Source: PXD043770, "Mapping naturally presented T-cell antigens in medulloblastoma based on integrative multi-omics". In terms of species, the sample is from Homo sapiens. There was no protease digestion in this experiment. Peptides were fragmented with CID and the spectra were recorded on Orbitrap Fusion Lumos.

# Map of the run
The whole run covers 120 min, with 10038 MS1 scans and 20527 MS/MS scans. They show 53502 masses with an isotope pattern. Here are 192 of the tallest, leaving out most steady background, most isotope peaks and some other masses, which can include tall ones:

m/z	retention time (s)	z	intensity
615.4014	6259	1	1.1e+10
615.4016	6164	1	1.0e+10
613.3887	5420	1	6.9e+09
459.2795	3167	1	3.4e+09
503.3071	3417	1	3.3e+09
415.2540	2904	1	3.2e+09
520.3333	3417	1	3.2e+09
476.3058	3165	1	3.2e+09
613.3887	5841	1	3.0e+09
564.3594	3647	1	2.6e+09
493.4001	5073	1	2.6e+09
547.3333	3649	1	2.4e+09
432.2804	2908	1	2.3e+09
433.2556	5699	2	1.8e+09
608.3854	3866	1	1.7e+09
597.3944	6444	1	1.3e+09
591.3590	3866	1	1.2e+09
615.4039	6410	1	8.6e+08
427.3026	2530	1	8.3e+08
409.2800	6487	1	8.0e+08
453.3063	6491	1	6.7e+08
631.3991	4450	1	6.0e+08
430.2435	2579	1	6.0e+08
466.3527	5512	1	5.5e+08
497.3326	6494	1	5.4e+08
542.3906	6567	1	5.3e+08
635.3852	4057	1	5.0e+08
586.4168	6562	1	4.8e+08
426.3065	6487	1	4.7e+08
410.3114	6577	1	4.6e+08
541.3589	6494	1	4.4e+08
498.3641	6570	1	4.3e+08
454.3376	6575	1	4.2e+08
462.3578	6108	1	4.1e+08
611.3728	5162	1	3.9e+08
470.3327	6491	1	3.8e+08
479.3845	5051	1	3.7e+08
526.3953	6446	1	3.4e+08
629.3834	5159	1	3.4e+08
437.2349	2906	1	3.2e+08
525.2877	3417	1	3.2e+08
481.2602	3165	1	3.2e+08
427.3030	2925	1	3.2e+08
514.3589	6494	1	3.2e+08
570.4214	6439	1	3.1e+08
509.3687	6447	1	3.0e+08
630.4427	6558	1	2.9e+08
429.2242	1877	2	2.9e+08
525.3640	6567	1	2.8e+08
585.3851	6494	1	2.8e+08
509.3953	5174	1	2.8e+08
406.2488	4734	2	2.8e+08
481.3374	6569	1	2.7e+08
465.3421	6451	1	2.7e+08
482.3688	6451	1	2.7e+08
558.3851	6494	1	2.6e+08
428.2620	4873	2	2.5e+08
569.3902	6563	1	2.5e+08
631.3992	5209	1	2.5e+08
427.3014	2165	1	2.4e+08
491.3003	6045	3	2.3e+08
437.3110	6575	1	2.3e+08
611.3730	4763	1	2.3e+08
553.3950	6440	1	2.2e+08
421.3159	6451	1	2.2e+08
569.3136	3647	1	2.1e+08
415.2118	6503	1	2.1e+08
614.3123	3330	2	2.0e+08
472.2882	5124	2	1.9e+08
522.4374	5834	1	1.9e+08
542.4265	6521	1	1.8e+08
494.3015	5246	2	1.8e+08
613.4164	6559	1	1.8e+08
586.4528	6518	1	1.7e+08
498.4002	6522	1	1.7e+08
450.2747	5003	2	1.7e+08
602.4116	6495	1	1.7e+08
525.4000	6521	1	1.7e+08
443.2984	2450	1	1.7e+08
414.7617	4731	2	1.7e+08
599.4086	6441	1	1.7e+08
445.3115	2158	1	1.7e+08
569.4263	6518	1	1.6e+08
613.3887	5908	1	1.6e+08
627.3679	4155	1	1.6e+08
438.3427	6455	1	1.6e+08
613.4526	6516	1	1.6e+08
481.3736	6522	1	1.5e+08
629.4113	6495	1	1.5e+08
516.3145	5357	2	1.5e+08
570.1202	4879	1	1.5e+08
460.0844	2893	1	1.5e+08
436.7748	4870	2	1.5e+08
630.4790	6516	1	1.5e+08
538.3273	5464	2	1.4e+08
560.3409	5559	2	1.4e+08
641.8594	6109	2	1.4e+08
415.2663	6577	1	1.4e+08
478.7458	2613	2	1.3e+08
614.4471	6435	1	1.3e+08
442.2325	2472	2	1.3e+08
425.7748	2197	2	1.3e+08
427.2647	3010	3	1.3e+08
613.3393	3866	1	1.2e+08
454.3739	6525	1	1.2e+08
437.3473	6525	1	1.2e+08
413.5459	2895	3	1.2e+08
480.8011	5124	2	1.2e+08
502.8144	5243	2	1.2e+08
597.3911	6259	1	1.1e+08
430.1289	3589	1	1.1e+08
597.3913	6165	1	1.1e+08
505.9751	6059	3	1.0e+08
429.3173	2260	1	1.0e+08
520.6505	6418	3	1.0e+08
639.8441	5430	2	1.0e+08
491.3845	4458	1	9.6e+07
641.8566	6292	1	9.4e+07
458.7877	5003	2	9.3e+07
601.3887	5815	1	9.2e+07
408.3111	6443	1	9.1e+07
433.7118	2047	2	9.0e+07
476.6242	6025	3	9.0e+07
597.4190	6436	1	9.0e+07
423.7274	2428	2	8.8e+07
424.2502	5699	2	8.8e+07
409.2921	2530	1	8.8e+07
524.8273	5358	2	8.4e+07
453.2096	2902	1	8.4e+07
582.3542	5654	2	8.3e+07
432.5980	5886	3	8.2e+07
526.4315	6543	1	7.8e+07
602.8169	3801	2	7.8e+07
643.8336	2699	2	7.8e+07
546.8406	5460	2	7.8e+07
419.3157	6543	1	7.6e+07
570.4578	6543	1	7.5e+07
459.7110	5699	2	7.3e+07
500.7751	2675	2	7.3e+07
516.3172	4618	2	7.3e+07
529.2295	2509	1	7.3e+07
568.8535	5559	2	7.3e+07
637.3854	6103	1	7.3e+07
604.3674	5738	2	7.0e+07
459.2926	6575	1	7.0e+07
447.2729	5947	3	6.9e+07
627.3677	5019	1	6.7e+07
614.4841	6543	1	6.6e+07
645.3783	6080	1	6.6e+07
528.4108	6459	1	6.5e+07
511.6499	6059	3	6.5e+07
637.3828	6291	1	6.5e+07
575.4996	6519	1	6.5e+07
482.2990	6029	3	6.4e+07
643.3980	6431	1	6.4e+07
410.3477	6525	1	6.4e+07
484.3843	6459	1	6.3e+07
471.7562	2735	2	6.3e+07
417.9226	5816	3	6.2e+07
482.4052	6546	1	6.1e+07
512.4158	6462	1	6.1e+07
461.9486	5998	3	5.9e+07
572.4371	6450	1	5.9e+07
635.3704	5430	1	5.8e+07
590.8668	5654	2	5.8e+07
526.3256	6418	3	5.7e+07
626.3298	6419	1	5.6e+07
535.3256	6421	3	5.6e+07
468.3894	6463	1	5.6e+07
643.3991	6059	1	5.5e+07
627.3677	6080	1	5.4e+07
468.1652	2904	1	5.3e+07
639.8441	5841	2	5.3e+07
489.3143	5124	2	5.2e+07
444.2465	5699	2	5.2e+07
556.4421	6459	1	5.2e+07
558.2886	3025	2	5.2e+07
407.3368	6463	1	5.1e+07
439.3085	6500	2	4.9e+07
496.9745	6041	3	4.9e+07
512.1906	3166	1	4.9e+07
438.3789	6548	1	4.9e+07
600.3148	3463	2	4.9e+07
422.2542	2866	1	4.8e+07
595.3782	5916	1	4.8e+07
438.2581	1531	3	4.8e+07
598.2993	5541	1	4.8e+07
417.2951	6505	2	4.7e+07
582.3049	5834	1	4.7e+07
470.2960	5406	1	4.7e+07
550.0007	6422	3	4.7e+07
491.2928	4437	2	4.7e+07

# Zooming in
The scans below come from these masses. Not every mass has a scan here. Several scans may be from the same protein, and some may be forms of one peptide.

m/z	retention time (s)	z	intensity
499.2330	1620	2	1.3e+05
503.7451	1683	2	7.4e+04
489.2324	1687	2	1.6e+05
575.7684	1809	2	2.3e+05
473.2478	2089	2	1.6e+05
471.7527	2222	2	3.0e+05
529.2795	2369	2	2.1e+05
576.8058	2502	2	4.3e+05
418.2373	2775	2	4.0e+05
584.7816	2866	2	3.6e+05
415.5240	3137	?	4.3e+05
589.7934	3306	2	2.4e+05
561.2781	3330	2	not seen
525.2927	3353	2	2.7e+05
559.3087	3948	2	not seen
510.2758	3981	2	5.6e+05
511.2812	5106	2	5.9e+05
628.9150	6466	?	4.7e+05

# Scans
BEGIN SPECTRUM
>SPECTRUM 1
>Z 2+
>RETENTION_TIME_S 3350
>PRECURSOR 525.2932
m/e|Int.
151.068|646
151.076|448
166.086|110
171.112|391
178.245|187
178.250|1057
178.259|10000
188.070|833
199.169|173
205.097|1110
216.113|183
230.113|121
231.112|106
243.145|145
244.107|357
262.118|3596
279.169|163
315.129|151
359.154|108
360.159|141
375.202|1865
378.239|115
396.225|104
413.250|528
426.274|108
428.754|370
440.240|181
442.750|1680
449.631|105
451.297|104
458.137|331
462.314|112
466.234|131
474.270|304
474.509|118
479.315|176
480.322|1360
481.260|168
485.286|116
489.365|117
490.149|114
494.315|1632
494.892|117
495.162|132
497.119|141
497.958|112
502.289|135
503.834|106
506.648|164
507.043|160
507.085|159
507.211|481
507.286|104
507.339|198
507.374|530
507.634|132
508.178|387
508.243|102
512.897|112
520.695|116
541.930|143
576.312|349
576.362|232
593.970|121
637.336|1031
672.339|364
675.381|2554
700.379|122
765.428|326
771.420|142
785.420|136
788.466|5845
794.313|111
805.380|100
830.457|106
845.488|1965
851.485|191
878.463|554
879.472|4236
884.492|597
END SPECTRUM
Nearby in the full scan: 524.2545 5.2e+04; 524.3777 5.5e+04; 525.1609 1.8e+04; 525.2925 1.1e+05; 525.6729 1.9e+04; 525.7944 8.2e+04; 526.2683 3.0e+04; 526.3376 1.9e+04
First choice: AVNKYVIGW
How sure: 0.99
From: Signal-induced proliferation-associated 1-like protein 2 (SIPA1L2, Q9P2F8)
Interpreted peaks: 788.466 = b7, 879.472 = y7, 262.118 = y2, 675.381 = b6, 845.488 = b8, 375.202 = y3, 205.097 = y1, 637.336 = y5, 413.250 = b4, 171.112 = b2, 244.107 = y2-H2O, 576.312 = b5, 765.428 = y6, 474.270 = y4, 440.240 = y7^2, 481.260 = y8-NH3^2, 243.145 = int NK, 396.225 = b4-NH3

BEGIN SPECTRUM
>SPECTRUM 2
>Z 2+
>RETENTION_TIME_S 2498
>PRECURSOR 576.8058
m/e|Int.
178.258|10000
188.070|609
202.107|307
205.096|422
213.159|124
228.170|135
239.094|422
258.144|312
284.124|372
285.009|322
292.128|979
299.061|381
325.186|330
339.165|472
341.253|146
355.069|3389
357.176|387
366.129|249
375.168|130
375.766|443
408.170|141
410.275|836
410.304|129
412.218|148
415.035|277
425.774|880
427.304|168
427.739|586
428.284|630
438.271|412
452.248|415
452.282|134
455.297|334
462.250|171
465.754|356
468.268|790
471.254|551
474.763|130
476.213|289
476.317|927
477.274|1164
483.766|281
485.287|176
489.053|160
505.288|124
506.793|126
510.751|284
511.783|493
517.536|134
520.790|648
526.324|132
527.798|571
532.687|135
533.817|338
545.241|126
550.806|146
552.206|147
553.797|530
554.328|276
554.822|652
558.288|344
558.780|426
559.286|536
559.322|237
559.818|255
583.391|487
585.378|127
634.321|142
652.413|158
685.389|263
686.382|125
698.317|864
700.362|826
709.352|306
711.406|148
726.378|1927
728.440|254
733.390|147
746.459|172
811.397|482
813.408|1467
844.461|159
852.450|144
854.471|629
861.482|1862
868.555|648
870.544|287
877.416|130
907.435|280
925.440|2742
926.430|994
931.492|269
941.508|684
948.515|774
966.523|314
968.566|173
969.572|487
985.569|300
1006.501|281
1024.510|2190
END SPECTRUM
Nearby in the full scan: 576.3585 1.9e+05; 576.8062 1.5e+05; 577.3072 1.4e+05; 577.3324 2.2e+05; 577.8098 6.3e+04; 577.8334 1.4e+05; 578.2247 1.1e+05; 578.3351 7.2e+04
First choice: KVNLKYDSW
How sure: 0.99
From: Cytoplasmic dynein 1 heavy chain 1 (DYNC1H1, Q14204)
Interpreted peaks: 925.440 = y7, 1024.510 = y8, 861.482 = b7, 292.128 = y2, 698.317 = y5, 948.515 = b8, 583.391 = b5, 811.397 = y6, 205.096 = y1, 438.271 = b4-NH3, 465.754 = b8-H2O^2, 455.297 = b4, 325.186 = b3-NH3, 1006.501 = y8-H2O, 907.435 = y7-H2O, 931.492 = b8-NH3, 728.440 = b6-H2O, 366.129 = int YDS, 746.459 = b6, 427.304 = a4, 844.461 = b7-NH3, 552.206 = y4-H2O, 228.170 = b2, 474.763 = b8^2

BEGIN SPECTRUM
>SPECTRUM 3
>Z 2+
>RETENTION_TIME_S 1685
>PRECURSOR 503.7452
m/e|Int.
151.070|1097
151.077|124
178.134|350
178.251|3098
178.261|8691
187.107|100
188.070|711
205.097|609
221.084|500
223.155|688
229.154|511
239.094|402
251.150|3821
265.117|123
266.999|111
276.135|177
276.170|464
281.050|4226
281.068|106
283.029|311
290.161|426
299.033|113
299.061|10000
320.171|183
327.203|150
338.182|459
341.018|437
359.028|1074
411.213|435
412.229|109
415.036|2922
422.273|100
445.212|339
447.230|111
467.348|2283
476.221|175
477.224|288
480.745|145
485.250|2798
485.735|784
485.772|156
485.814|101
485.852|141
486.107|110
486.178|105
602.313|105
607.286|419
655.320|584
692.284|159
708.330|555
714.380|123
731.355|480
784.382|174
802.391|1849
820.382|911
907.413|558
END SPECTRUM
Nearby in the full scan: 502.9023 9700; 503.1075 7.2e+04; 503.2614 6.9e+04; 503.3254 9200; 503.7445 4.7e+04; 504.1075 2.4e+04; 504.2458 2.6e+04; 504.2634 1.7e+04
First choice: VSKEGTEAW
How sure: 0.90
From: Cytoplasmic dynein 1 heavy chain 1 (DYNC1H1, Q14204)
Interpreted peaks: 802.391 = b8, 820.382 = y7, 205.097 = y1, 907.413 = y8, 731.355 = b7, 276.135 = y2, 784.382 = b8-H2O, 692.284 = y6, 602.313 = b6, 187.107 = b2

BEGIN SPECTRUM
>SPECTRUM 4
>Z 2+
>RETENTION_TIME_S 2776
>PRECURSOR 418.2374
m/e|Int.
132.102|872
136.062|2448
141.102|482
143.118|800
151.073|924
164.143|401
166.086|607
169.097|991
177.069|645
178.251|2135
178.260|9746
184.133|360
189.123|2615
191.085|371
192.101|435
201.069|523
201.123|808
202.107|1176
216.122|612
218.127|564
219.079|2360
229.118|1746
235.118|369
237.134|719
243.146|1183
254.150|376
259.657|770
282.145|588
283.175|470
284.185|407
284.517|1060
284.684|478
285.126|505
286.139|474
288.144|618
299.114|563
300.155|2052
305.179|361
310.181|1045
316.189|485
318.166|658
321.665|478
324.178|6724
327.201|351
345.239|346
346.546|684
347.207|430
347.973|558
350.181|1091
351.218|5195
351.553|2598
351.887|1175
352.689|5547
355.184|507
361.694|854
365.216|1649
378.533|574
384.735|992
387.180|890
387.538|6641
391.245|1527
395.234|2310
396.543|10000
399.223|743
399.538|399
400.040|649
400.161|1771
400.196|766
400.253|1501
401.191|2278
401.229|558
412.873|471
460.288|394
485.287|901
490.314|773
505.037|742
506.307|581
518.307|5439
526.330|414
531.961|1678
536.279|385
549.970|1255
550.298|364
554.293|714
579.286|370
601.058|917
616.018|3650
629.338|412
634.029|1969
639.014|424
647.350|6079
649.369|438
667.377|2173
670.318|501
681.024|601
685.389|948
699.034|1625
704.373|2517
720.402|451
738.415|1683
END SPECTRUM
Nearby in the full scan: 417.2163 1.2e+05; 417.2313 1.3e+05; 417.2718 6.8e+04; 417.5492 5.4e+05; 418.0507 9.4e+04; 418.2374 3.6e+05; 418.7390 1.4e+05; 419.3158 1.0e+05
First choice: PAIHVEGL
How sure: 0.99
From: Neuroblast differentiation-associated protein AHNAK (AHNAK, Q09666)
Interpreted peaks: 324.178 = b6^2, 647.350 = b6, 352.689 = b7^2, 518.307 = b5, 189.123 = y2, 704.373 = b7, 667.377 = y6, 300.155 = y3-H2O, 738.415 = y7, 169.097 = b2, 132.102 = y1, 490.314 = a5, 259.657 = b5^2, 399.223 = y4-H2O, 554.293 = y5, 318.166 = y3, 401.229 = b4-H2O, 141.102 = a2, 286.139 = int VEG, 720.402 = y7-H2O, 649.369 = y6-H2O, 629.338 = b6-H2O, 536.279 = y5-H2O

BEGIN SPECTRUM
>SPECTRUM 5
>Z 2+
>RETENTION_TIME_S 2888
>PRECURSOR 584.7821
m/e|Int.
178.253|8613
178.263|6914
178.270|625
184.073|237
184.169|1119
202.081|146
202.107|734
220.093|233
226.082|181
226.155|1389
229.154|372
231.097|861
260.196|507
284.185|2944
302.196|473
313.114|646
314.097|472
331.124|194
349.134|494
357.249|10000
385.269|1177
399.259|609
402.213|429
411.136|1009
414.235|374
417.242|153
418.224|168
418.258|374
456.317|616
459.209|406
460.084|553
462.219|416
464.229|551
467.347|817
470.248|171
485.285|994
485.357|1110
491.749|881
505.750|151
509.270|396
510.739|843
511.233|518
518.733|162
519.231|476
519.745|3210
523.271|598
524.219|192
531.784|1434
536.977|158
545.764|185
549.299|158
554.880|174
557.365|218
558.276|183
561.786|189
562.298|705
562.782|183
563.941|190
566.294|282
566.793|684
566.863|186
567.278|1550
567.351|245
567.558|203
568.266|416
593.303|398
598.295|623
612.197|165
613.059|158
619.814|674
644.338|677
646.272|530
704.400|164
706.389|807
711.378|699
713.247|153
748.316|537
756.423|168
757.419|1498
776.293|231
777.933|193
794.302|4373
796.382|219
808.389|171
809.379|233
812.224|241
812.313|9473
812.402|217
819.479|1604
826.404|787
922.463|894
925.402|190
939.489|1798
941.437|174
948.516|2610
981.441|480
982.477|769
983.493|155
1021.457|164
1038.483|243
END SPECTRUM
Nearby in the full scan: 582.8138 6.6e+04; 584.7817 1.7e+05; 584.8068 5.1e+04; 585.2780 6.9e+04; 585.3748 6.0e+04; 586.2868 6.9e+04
First choice: GEYDM(ox)TVPKL
How sure: 0.99
From: Neuroblast differentiation-associated protein AHNAK (AHNAK, Q09666)
Interpreted peaks: 357.249 = y3, 812.313 = b7, 794.302 = b7-H2O, 491.749 = y8^2, 456.317 = y4, 748.316 = b7-CH4SO, 260.196 = y2, 519.231 = b9^2, 557.365 = y5, 612.197 = b5, 704.400 = y6, 713.247 = b6

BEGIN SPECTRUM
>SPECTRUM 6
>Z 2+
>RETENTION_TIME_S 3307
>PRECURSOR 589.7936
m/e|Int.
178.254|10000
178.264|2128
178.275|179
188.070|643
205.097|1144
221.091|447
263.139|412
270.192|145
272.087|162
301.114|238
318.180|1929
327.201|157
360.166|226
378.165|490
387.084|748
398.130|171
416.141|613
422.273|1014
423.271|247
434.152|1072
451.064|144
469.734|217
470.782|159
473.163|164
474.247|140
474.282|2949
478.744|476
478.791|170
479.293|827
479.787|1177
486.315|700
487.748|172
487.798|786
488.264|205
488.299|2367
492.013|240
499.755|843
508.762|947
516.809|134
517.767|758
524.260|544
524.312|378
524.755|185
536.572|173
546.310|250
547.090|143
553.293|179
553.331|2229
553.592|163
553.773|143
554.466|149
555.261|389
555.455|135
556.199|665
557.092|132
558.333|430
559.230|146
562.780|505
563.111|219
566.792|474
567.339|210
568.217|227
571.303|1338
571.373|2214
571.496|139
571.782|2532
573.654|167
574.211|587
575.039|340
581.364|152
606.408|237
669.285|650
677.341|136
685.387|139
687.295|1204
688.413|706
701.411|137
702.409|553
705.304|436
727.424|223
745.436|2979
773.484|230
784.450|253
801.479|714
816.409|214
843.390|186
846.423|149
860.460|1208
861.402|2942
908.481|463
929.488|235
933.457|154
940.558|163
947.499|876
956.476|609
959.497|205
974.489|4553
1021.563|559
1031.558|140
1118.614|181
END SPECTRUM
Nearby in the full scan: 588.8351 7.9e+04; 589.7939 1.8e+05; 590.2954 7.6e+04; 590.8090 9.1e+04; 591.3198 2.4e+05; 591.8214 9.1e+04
First choice: SGSSDGTIRLW
How sure: 0.98
From: WD repeat-containing protein 48 (WDR48, Q8TAF3)
Interpreted peaks: 974.489 = b10, 745.436 = y6, 474.282 = y3, 861.402 = b9, 318.180 = y2, 860.460 = y7, 687.295 = b8-H2O, 205.097 = y1, 434.152 = b5, 508.762 = y9-H2O^2, 947.499 = y8, 517.767 = y9^2, 688.413 = y5, 416.141 = b5-H2O, 956.476 = b10-H2O, 574.211 = b7-H2O, 478.744 = b10-H2O^2, 705.304 = b8, 301.114 = b4-H2O, 929.488 = y8-H2O, 727.424 = y6-H2O, 843.390 = b9-H2O, 487.748 = b10^2, 473.163 = b6-H2O, 474.247 = y8^2

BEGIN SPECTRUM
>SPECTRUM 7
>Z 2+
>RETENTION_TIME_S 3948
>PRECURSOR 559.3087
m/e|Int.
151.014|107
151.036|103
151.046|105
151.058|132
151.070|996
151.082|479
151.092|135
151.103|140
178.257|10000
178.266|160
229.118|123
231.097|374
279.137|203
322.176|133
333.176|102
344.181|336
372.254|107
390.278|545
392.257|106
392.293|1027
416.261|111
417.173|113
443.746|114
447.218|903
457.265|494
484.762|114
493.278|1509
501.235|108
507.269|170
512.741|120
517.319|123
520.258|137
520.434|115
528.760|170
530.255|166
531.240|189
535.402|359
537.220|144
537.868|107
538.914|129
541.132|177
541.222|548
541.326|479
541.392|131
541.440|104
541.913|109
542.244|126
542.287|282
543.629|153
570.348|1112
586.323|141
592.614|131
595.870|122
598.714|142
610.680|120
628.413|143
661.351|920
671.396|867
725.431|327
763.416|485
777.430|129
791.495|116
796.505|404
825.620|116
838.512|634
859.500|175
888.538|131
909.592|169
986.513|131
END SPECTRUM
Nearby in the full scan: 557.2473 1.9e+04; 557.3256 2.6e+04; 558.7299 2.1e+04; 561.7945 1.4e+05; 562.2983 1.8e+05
First choice: TELILTNNSL
How sure: 0.99
From: U2 small nuclear ribonucleoprotein A' (SNRPA1, P09661)
Interpreted peaks: 570.348 = b5, 661.351 = y6, 447.218 = y4, 671.396 = b6, 457.265 = b4, 231.097 = b2, 344.181 = b3, 531.240 = y5-NH3, 530.255 = y5-H2O, 986.513 = b9, 333.176 = y3

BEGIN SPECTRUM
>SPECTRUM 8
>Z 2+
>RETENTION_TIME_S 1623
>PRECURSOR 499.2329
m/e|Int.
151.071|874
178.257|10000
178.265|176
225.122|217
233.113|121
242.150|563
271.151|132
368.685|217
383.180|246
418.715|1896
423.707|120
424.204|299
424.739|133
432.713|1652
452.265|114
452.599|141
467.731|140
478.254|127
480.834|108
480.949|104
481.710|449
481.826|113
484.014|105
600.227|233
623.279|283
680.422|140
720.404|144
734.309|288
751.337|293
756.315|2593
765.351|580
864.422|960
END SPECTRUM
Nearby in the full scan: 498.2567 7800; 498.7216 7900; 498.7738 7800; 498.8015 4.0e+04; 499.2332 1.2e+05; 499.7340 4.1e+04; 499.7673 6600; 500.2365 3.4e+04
First choice: LQGVHDDVD
How sure: 0.95
From: Costars family protein ABRACL (ABRACL, Q9P1F3)
Interpreted peaks: 756.315 = y7, 432.713 = b8^2, 864.422 = b8, 765.351 = b7, 242.150 = b2, 424.204 = b8-NH3^2, 383.180 = b7^2, 600.227 = y5, 225.122 = b2-NH3, 233.113 = y2, 423.707 = b8-H2O^2

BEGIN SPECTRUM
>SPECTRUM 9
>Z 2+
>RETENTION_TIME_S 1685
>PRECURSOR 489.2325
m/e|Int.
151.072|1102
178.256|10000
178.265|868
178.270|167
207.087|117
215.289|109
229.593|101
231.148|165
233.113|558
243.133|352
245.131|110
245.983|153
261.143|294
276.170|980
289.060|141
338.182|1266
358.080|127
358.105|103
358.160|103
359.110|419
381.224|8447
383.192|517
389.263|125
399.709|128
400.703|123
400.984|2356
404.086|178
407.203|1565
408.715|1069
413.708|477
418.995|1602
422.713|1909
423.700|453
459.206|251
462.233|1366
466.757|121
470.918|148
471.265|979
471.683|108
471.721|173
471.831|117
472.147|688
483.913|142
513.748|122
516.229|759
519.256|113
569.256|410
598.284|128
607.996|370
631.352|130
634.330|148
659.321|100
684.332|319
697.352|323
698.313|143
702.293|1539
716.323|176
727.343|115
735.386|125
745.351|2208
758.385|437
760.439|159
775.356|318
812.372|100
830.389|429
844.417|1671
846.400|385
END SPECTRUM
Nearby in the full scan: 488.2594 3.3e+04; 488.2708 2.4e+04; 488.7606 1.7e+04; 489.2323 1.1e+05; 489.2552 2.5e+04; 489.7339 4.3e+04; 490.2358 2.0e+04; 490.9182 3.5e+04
First choice: FKGEGPEVD
How sure: 0.99
From: Neuroblast differentiation-associated protein AHNAK (AHNAK, Q09666)
Interpreted peaks: 745.351 = b7, 422.713 = b8^2, 844.417 = b8, 702.293 = y7, 462.233 = b4, 276.170 = b2, 516.229 = y5, 233.113 = y2, 383.192 = int GPEV, 413.708 = b8-H2O^2, 830.389 = y8, 459.206 = y4, 727.343 = b7-H2O, 519.256 = b5, 812.372 = y8-H2O

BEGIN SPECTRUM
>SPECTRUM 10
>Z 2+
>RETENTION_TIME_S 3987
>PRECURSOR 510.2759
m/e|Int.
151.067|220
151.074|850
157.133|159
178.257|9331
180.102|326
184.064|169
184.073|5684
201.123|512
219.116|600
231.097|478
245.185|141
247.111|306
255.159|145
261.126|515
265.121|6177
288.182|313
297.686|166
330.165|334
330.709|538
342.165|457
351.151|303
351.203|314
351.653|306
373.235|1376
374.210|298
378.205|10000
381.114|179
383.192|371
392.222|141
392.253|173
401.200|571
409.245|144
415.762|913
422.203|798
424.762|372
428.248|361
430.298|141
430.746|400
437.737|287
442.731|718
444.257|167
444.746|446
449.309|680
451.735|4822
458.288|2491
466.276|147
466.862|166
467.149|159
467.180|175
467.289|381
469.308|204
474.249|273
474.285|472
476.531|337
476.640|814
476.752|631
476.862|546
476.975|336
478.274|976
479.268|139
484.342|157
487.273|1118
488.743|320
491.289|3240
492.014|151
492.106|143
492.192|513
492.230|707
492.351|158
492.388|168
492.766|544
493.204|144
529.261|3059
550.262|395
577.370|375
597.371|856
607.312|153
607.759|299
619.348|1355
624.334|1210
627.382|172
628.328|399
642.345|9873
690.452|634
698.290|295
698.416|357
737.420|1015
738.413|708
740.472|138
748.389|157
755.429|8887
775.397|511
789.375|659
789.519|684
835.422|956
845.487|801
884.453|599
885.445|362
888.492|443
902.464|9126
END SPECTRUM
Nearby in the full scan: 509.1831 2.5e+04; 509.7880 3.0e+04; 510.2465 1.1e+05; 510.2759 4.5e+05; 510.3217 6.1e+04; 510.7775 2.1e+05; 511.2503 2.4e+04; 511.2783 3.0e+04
First choice: ALSEQILM(ox)V
How sure: 0.99
From: Nuclear receptor-interacting protein 1 (NRIP1, P48552)
Interpreted peaks: 378.205 = y3, 642.345 = b6, 902.464 = b8, 755.429 = b7, 265.121 = y2, 491.289 = y4, 529.261 = b5, 619.348 = y5, 624.334 = b6-H2O, 737.420 = b7-H2O, 478.274 = precursor-CH4SO^2, 835.422 = y7, 884.453 = b8-H2O, 401.200 = b4, 261.126 = int LM(ox), 201.123 = y2-CH4SO, 383.192 = b4-H2O, 885.445 = b8-NH3, 330.165 = int LSE, 247.111 = y2-H2O, 374.210 = int ILM(ox), 157.133 = a2, 748.389 = y6

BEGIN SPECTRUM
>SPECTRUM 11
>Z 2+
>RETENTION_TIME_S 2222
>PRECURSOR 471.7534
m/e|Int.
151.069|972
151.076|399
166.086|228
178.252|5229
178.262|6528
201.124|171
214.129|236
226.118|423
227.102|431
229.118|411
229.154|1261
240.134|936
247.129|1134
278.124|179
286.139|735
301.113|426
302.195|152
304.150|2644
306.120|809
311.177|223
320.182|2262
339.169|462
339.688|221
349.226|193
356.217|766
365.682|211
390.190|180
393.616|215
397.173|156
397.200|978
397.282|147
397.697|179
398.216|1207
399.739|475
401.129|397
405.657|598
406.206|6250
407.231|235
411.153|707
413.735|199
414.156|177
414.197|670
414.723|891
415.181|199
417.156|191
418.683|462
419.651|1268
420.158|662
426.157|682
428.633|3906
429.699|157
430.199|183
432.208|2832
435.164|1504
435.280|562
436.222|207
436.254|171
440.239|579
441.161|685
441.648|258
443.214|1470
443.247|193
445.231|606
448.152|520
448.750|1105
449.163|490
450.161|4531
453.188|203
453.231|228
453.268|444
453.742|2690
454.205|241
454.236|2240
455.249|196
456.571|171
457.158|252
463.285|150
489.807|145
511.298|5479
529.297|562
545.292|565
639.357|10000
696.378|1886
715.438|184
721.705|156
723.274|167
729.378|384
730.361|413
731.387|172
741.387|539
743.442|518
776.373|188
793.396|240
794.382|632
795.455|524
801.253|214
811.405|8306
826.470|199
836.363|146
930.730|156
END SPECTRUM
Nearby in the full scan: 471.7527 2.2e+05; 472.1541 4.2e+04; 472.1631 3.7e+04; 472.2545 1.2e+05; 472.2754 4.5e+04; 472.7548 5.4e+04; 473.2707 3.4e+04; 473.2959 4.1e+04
First choice: RGPSLQGDL
How sure: 0.99
From: Neuroblast differentiation-associated protein AHNAK (AHNAK, Q09666)
Interpreted peaks: 639.357 = b6, 811.405 = b8, 406.206 = b8^2, 511.298 = b5, 432.208 = y4, 304.150 = y3, 320.182 = b6^2, 696.378 = b7, 398.216 = b4, 247.129 = y2, 397.200 = b8-H2O^2, 286.139 = y3-H2O, 414.197 = y4-H2O, 794.382 = b8-NH3, 545.292 = y5, 301.113 = int QGD, 229.118 = y2-H2O, 729.378 = y7, 793.396 = b8-H2O, 214.129 = b2, 339.688 = b7-H2O^2, 415.181 = y4-NH3, 397.697 = b8-NH3^2, 201.124 = int SL

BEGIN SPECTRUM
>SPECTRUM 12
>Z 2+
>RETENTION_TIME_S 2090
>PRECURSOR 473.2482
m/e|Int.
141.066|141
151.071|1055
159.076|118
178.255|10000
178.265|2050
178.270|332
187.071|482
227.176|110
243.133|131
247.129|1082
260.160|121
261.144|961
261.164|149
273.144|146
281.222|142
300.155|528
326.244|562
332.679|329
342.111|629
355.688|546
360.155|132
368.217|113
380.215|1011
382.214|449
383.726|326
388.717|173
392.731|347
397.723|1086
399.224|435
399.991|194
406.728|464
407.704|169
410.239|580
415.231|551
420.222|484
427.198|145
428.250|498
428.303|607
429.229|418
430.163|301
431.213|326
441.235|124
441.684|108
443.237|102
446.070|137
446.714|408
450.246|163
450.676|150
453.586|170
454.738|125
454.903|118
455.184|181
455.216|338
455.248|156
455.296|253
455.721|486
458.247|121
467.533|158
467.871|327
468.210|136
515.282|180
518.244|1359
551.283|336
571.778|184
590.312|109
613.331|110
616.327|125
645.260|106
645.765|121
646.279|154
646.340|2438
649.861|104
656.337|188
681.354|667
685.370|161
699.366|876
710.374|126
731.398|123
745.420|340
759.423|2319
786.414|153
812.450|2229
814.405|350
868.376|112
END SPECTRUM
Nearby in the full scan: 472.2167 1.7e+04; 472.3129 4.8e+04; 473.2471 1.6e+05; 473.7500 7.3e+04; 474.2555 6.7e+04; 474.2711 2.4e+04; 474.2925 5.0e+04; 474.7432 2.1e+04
First choice: ADIKSPSLD
How sure: 0.99
From: Neuroblast differentiation-associated protein AHNAK (AHNAK, Q09666)
Interpreted peaks: 646.340 = y6, 759.423 = y7, 812.450 = b8, 518.244 = y5, 397.723 = b8-H2O^2, 247.129 = y2, 380.215 = y7^2, 699.366 = b7, 681.354 = b7-H2O, 410.239 = b4-H2O, 300.155 = b3, 428.250 = b4, 187.071 = b2, 406.728 = b8^2, 431.213 = y4, 515.282 = b5, 159.076 = a2

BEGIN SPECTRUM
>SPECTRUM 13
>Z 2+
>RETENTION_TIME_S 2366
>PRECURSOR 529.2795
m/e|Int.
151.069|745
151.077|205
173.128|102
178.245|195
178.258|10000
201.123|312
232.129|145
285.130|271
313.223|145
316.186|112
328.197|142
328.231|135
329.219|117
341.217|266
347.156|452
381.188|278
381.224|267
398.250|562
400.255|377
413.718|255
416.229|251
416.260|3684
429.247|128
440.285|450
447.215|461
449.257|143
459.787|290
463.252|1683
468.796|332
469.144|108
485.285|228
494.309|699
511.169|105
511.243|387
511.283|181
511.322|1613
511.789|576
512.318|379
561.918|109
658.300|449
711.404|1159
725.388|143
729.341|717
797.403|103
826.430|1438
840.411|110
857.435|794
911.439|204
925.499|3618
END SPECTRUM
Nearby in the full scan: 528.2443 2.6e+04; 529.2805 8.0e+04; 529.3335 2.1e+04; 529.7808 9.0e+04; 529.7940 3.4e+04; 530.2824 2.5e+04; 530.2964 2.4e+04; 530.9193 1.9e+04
First choice: SLKAPDVDVN
How sure: 0.99
From: Neuroblast differentiation-associated protein AHNAK (AHNAK, Q09666)
Interpreted peaks: 925.499 = b9, 463.252 = b9^2, 826.430 = b8, 711.404 = b7, 857.435 = y8, 729.341 = y7, 347.156 = y3, 658.300 = y6, 400.255 = b4, 201.123 = b2, 413.718 = b8^2, 232.129 = y2, 313.223 = int LKA, 329.219 = b3, 840.411 = y8-NH3, 173.128 = a2

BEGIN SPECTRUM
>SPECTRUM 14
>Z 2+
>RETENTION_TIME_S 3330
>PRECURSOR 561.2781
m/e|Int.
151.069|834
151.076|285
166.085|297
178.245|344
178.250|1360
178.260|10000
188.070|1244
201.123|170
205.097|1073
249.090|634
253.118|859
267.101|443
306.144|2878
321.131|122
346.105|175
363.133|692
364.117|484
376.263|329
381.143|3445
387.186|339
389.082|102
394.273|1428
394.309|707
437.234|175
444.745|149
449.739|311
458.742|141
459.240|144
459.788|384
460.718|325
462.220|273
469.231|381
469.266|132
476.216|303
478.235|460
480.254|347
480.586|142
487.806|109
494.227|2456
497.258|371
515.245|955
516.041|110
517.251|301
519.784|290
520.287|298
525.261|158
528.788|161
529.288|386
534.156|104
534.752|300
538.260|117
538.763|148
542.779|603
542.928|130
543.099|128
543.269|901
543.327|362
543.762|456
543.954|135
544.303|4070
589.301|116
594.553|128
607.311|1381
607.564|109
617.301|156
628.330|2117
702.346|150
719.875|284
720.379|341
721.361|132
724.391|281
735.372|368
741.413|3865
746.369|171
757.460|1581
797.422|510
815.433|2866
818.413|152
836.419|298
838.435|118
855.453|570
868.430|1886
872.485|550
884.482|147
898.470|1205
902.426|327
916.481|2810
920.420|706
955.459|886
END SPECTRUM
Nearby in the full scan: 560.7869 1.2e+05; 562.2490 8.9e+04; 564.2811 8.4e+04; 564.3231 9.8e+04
First choice: GEVTQLLNTM(ox)
How sure: 0.99
From: Neuroblast differentiation-associated protein AHNAK (AHNAK, Q09666)
Interpreted peaks: 741.413 = b7, 381.143 = y3, 494.227 = y4, 628.330 = b6, 607.311 = y5, 515.245 = b5, 363.133 = y3-H2O, 249.090 = y2-H2O, 855.453 = b8, 364.117 = y3-NH3, 267.101 = y2, 735.372 = y6, 387.186 = b4, 476.216 = y4-H2O, 836.419 = y7, 724.391 = b7-NH3, 818.413 = y7-H2O, 838.435 = b8-NH3, 589.301 = y5-H2O

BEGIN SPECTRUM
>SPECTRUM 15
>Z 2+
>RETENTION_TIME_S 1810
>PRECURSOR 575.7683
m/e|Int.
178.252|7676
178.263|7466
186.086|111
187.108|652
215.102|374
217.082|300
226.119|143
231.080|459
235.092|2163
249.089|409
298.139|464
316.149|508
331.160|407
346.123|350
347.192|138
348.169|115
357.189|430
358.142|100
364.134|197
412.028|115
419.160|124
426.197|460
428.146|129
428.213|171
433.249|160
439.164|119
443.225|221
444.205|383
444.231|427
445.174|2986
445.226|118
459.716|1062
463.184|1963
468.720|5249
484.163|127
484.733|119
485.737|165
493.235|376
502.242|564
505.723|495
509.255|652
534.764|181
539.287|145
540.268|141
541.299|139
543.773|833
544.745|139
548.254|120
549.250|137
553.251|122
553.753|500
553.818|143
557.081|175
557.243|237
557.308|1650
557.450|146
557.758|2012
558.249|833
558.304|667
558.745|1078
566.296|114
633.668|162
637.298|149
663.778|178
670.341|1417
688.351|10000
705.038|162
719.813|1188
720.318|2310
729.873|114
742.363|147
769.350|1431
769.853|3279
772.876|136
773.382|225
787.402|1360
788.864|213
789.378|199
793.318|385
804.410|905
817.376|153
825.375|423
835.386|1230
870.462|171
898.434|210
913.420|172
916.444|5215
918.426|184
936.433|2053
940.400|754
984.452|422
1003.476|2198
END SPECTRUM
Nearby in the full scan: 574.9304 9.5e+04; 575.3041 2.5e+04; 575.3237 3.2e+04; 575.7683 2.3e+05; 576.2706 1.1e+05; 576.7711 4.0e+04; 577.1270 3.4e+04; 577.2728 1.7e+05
First choice: DVTM(ox)PKVESE
How sure: 0.99
From: Neuroblast differentiation-associated protein AHNAK (AHNAK, Q09666)
Interpreted peaks: 688.351 = y6, 468.720 = y8^2, 916.444 = b8, 445.174 = b4-H2O, 1003.476 = b9, 235.092 = y2, 936.433 = y8, 463.184 = b4, 670.341 = y6-H2O, 787.402 = b7, 835.386 = y7, 459.716 = y8-H2O^2, 543.773 = precursor-CH4SO^2, 187.108 = a2, 502.242 = b9^2, 316.149 = b3, 298.139 = b3-H2O, 231.080 = int TM(ox)-H2O, 249.089 = int TM(ox), 493.235 = b9-H2O^2, 215.102 = b2, 346.123 = y3-H2O, 217.082 = y2-H2O, 898.434 = b8-H2O, 364.134 = y3, 918.426 = y8-H2O, 817.376 = y7-H2O, 541.299 = int PKVES

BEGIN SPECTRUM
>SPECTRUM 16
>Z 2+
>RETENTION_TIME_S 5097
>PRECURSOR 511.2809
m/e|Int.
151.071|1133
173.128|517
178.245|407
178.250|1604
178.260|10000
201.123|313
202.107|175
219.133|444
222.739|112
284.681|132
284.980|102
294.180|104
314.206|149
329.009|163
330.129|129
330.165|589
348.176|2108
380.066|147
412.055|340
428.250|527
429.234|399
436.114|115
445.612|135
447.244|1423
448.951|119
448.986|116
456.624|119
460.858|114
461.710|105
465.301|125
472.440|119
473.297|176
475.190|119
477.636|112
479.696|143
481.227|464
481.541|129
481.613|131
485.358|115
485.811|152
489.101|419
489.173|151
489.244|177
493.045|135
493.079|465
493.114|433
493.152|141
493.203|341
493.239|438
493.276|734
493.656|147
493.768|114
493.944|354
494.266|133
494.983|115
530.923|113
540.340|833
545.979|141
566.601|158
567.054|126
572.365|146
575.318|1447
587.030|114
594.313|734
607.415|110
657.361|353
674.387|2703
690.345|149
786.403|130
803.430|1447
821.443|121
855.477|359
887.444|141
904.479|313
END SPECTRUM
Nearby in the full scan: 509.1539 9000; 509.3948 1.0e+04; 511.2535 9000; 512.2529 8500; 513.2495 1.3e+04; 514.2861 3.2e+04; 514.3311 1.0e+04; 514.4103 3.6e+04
First choice: SLLNFVETV
How sure: 0.99
From: Carboxypeptidase Z (CPZ, Q66K79)
Interpreted peaks: 674.387 = b6, 348.176 = y3, 575.318 = b5, 803.430 = b7, 447.244 = y4, 594.313 = y5, 330.165 = y3-H2O, 428.250 = b4, 173.128 = a2, 219.133 = y2, 429.234 = y4-H2O, 657.361 = b6-NH3, 904.479 = b8, 201.123 = b2, 314.206 = b3, 690.345 = y6-H2O, 887.444 = b8-NH3, 786.403 = b7-NH3, 821.443 = y7

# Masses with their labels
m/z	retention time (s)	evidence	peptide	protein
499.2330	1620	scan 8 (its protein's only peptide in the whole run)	LQGVHDDVD	ABRACL (rests on one peptide)
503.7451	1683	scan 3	VSKEGTEAW	DYNC1H1
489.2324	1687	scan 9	FKGEGPEVD	AHNAK
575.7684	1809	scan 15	DVTM(ox)PKVESE	AHNAK
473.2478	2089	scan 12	ADIKSPSLD	AHNAK
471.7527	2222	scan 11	RGPSLQGDL	AHNAK
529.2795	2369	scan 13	SLKAPDVDVN	AHNAK
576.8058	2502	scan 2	KVNLKYDSW	DYNC1H1
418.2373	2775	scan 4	PAIHVEGL	AHNAK
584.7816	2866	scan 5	GEYDM(ox)TVPKL	AHNAK
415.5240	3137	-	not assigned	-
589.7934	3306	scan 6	SGSSDGTIRLW	WDR48
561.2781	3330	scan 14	GEVTQLLNTM(ox)	AHNAK
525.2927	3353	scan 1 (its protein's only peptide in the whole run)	AVNKYVIGW	SIPA1L2 (rests on one peptide)
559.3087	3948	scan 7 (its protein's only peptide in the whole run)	TELILTNNSL	SNRPA1 (rests on one peptide)
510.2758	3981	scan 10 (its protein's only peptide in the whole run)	ALSEQILM(ox)V	NRIP1 (rests on one peptide)
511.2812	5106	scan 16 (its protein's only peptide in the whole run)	SLLNFVETV	CPZ (rests on one peptide)
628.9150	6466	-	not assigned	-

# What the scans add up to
- Scans 2 and 3: 2 peptides of Cytoplasmic dynein 1 heavy chain 1 (DYNC1H1, Q14204). These scans cover residues 538-546 and 1115-1123 of its 4646 residues.
- Scans 4, 5, 9, 11, 12, 13, 14 and 15: 8 peptides of Neuroblast differentiation-associated protein AHNAK (AHNAK, Q09666). These scans cover residues 68-77, 837-846, 962-971, 1395-1403, 4989-4997, 5054-5063, 5127-5134 and 5366-5374 of its 5890 residues.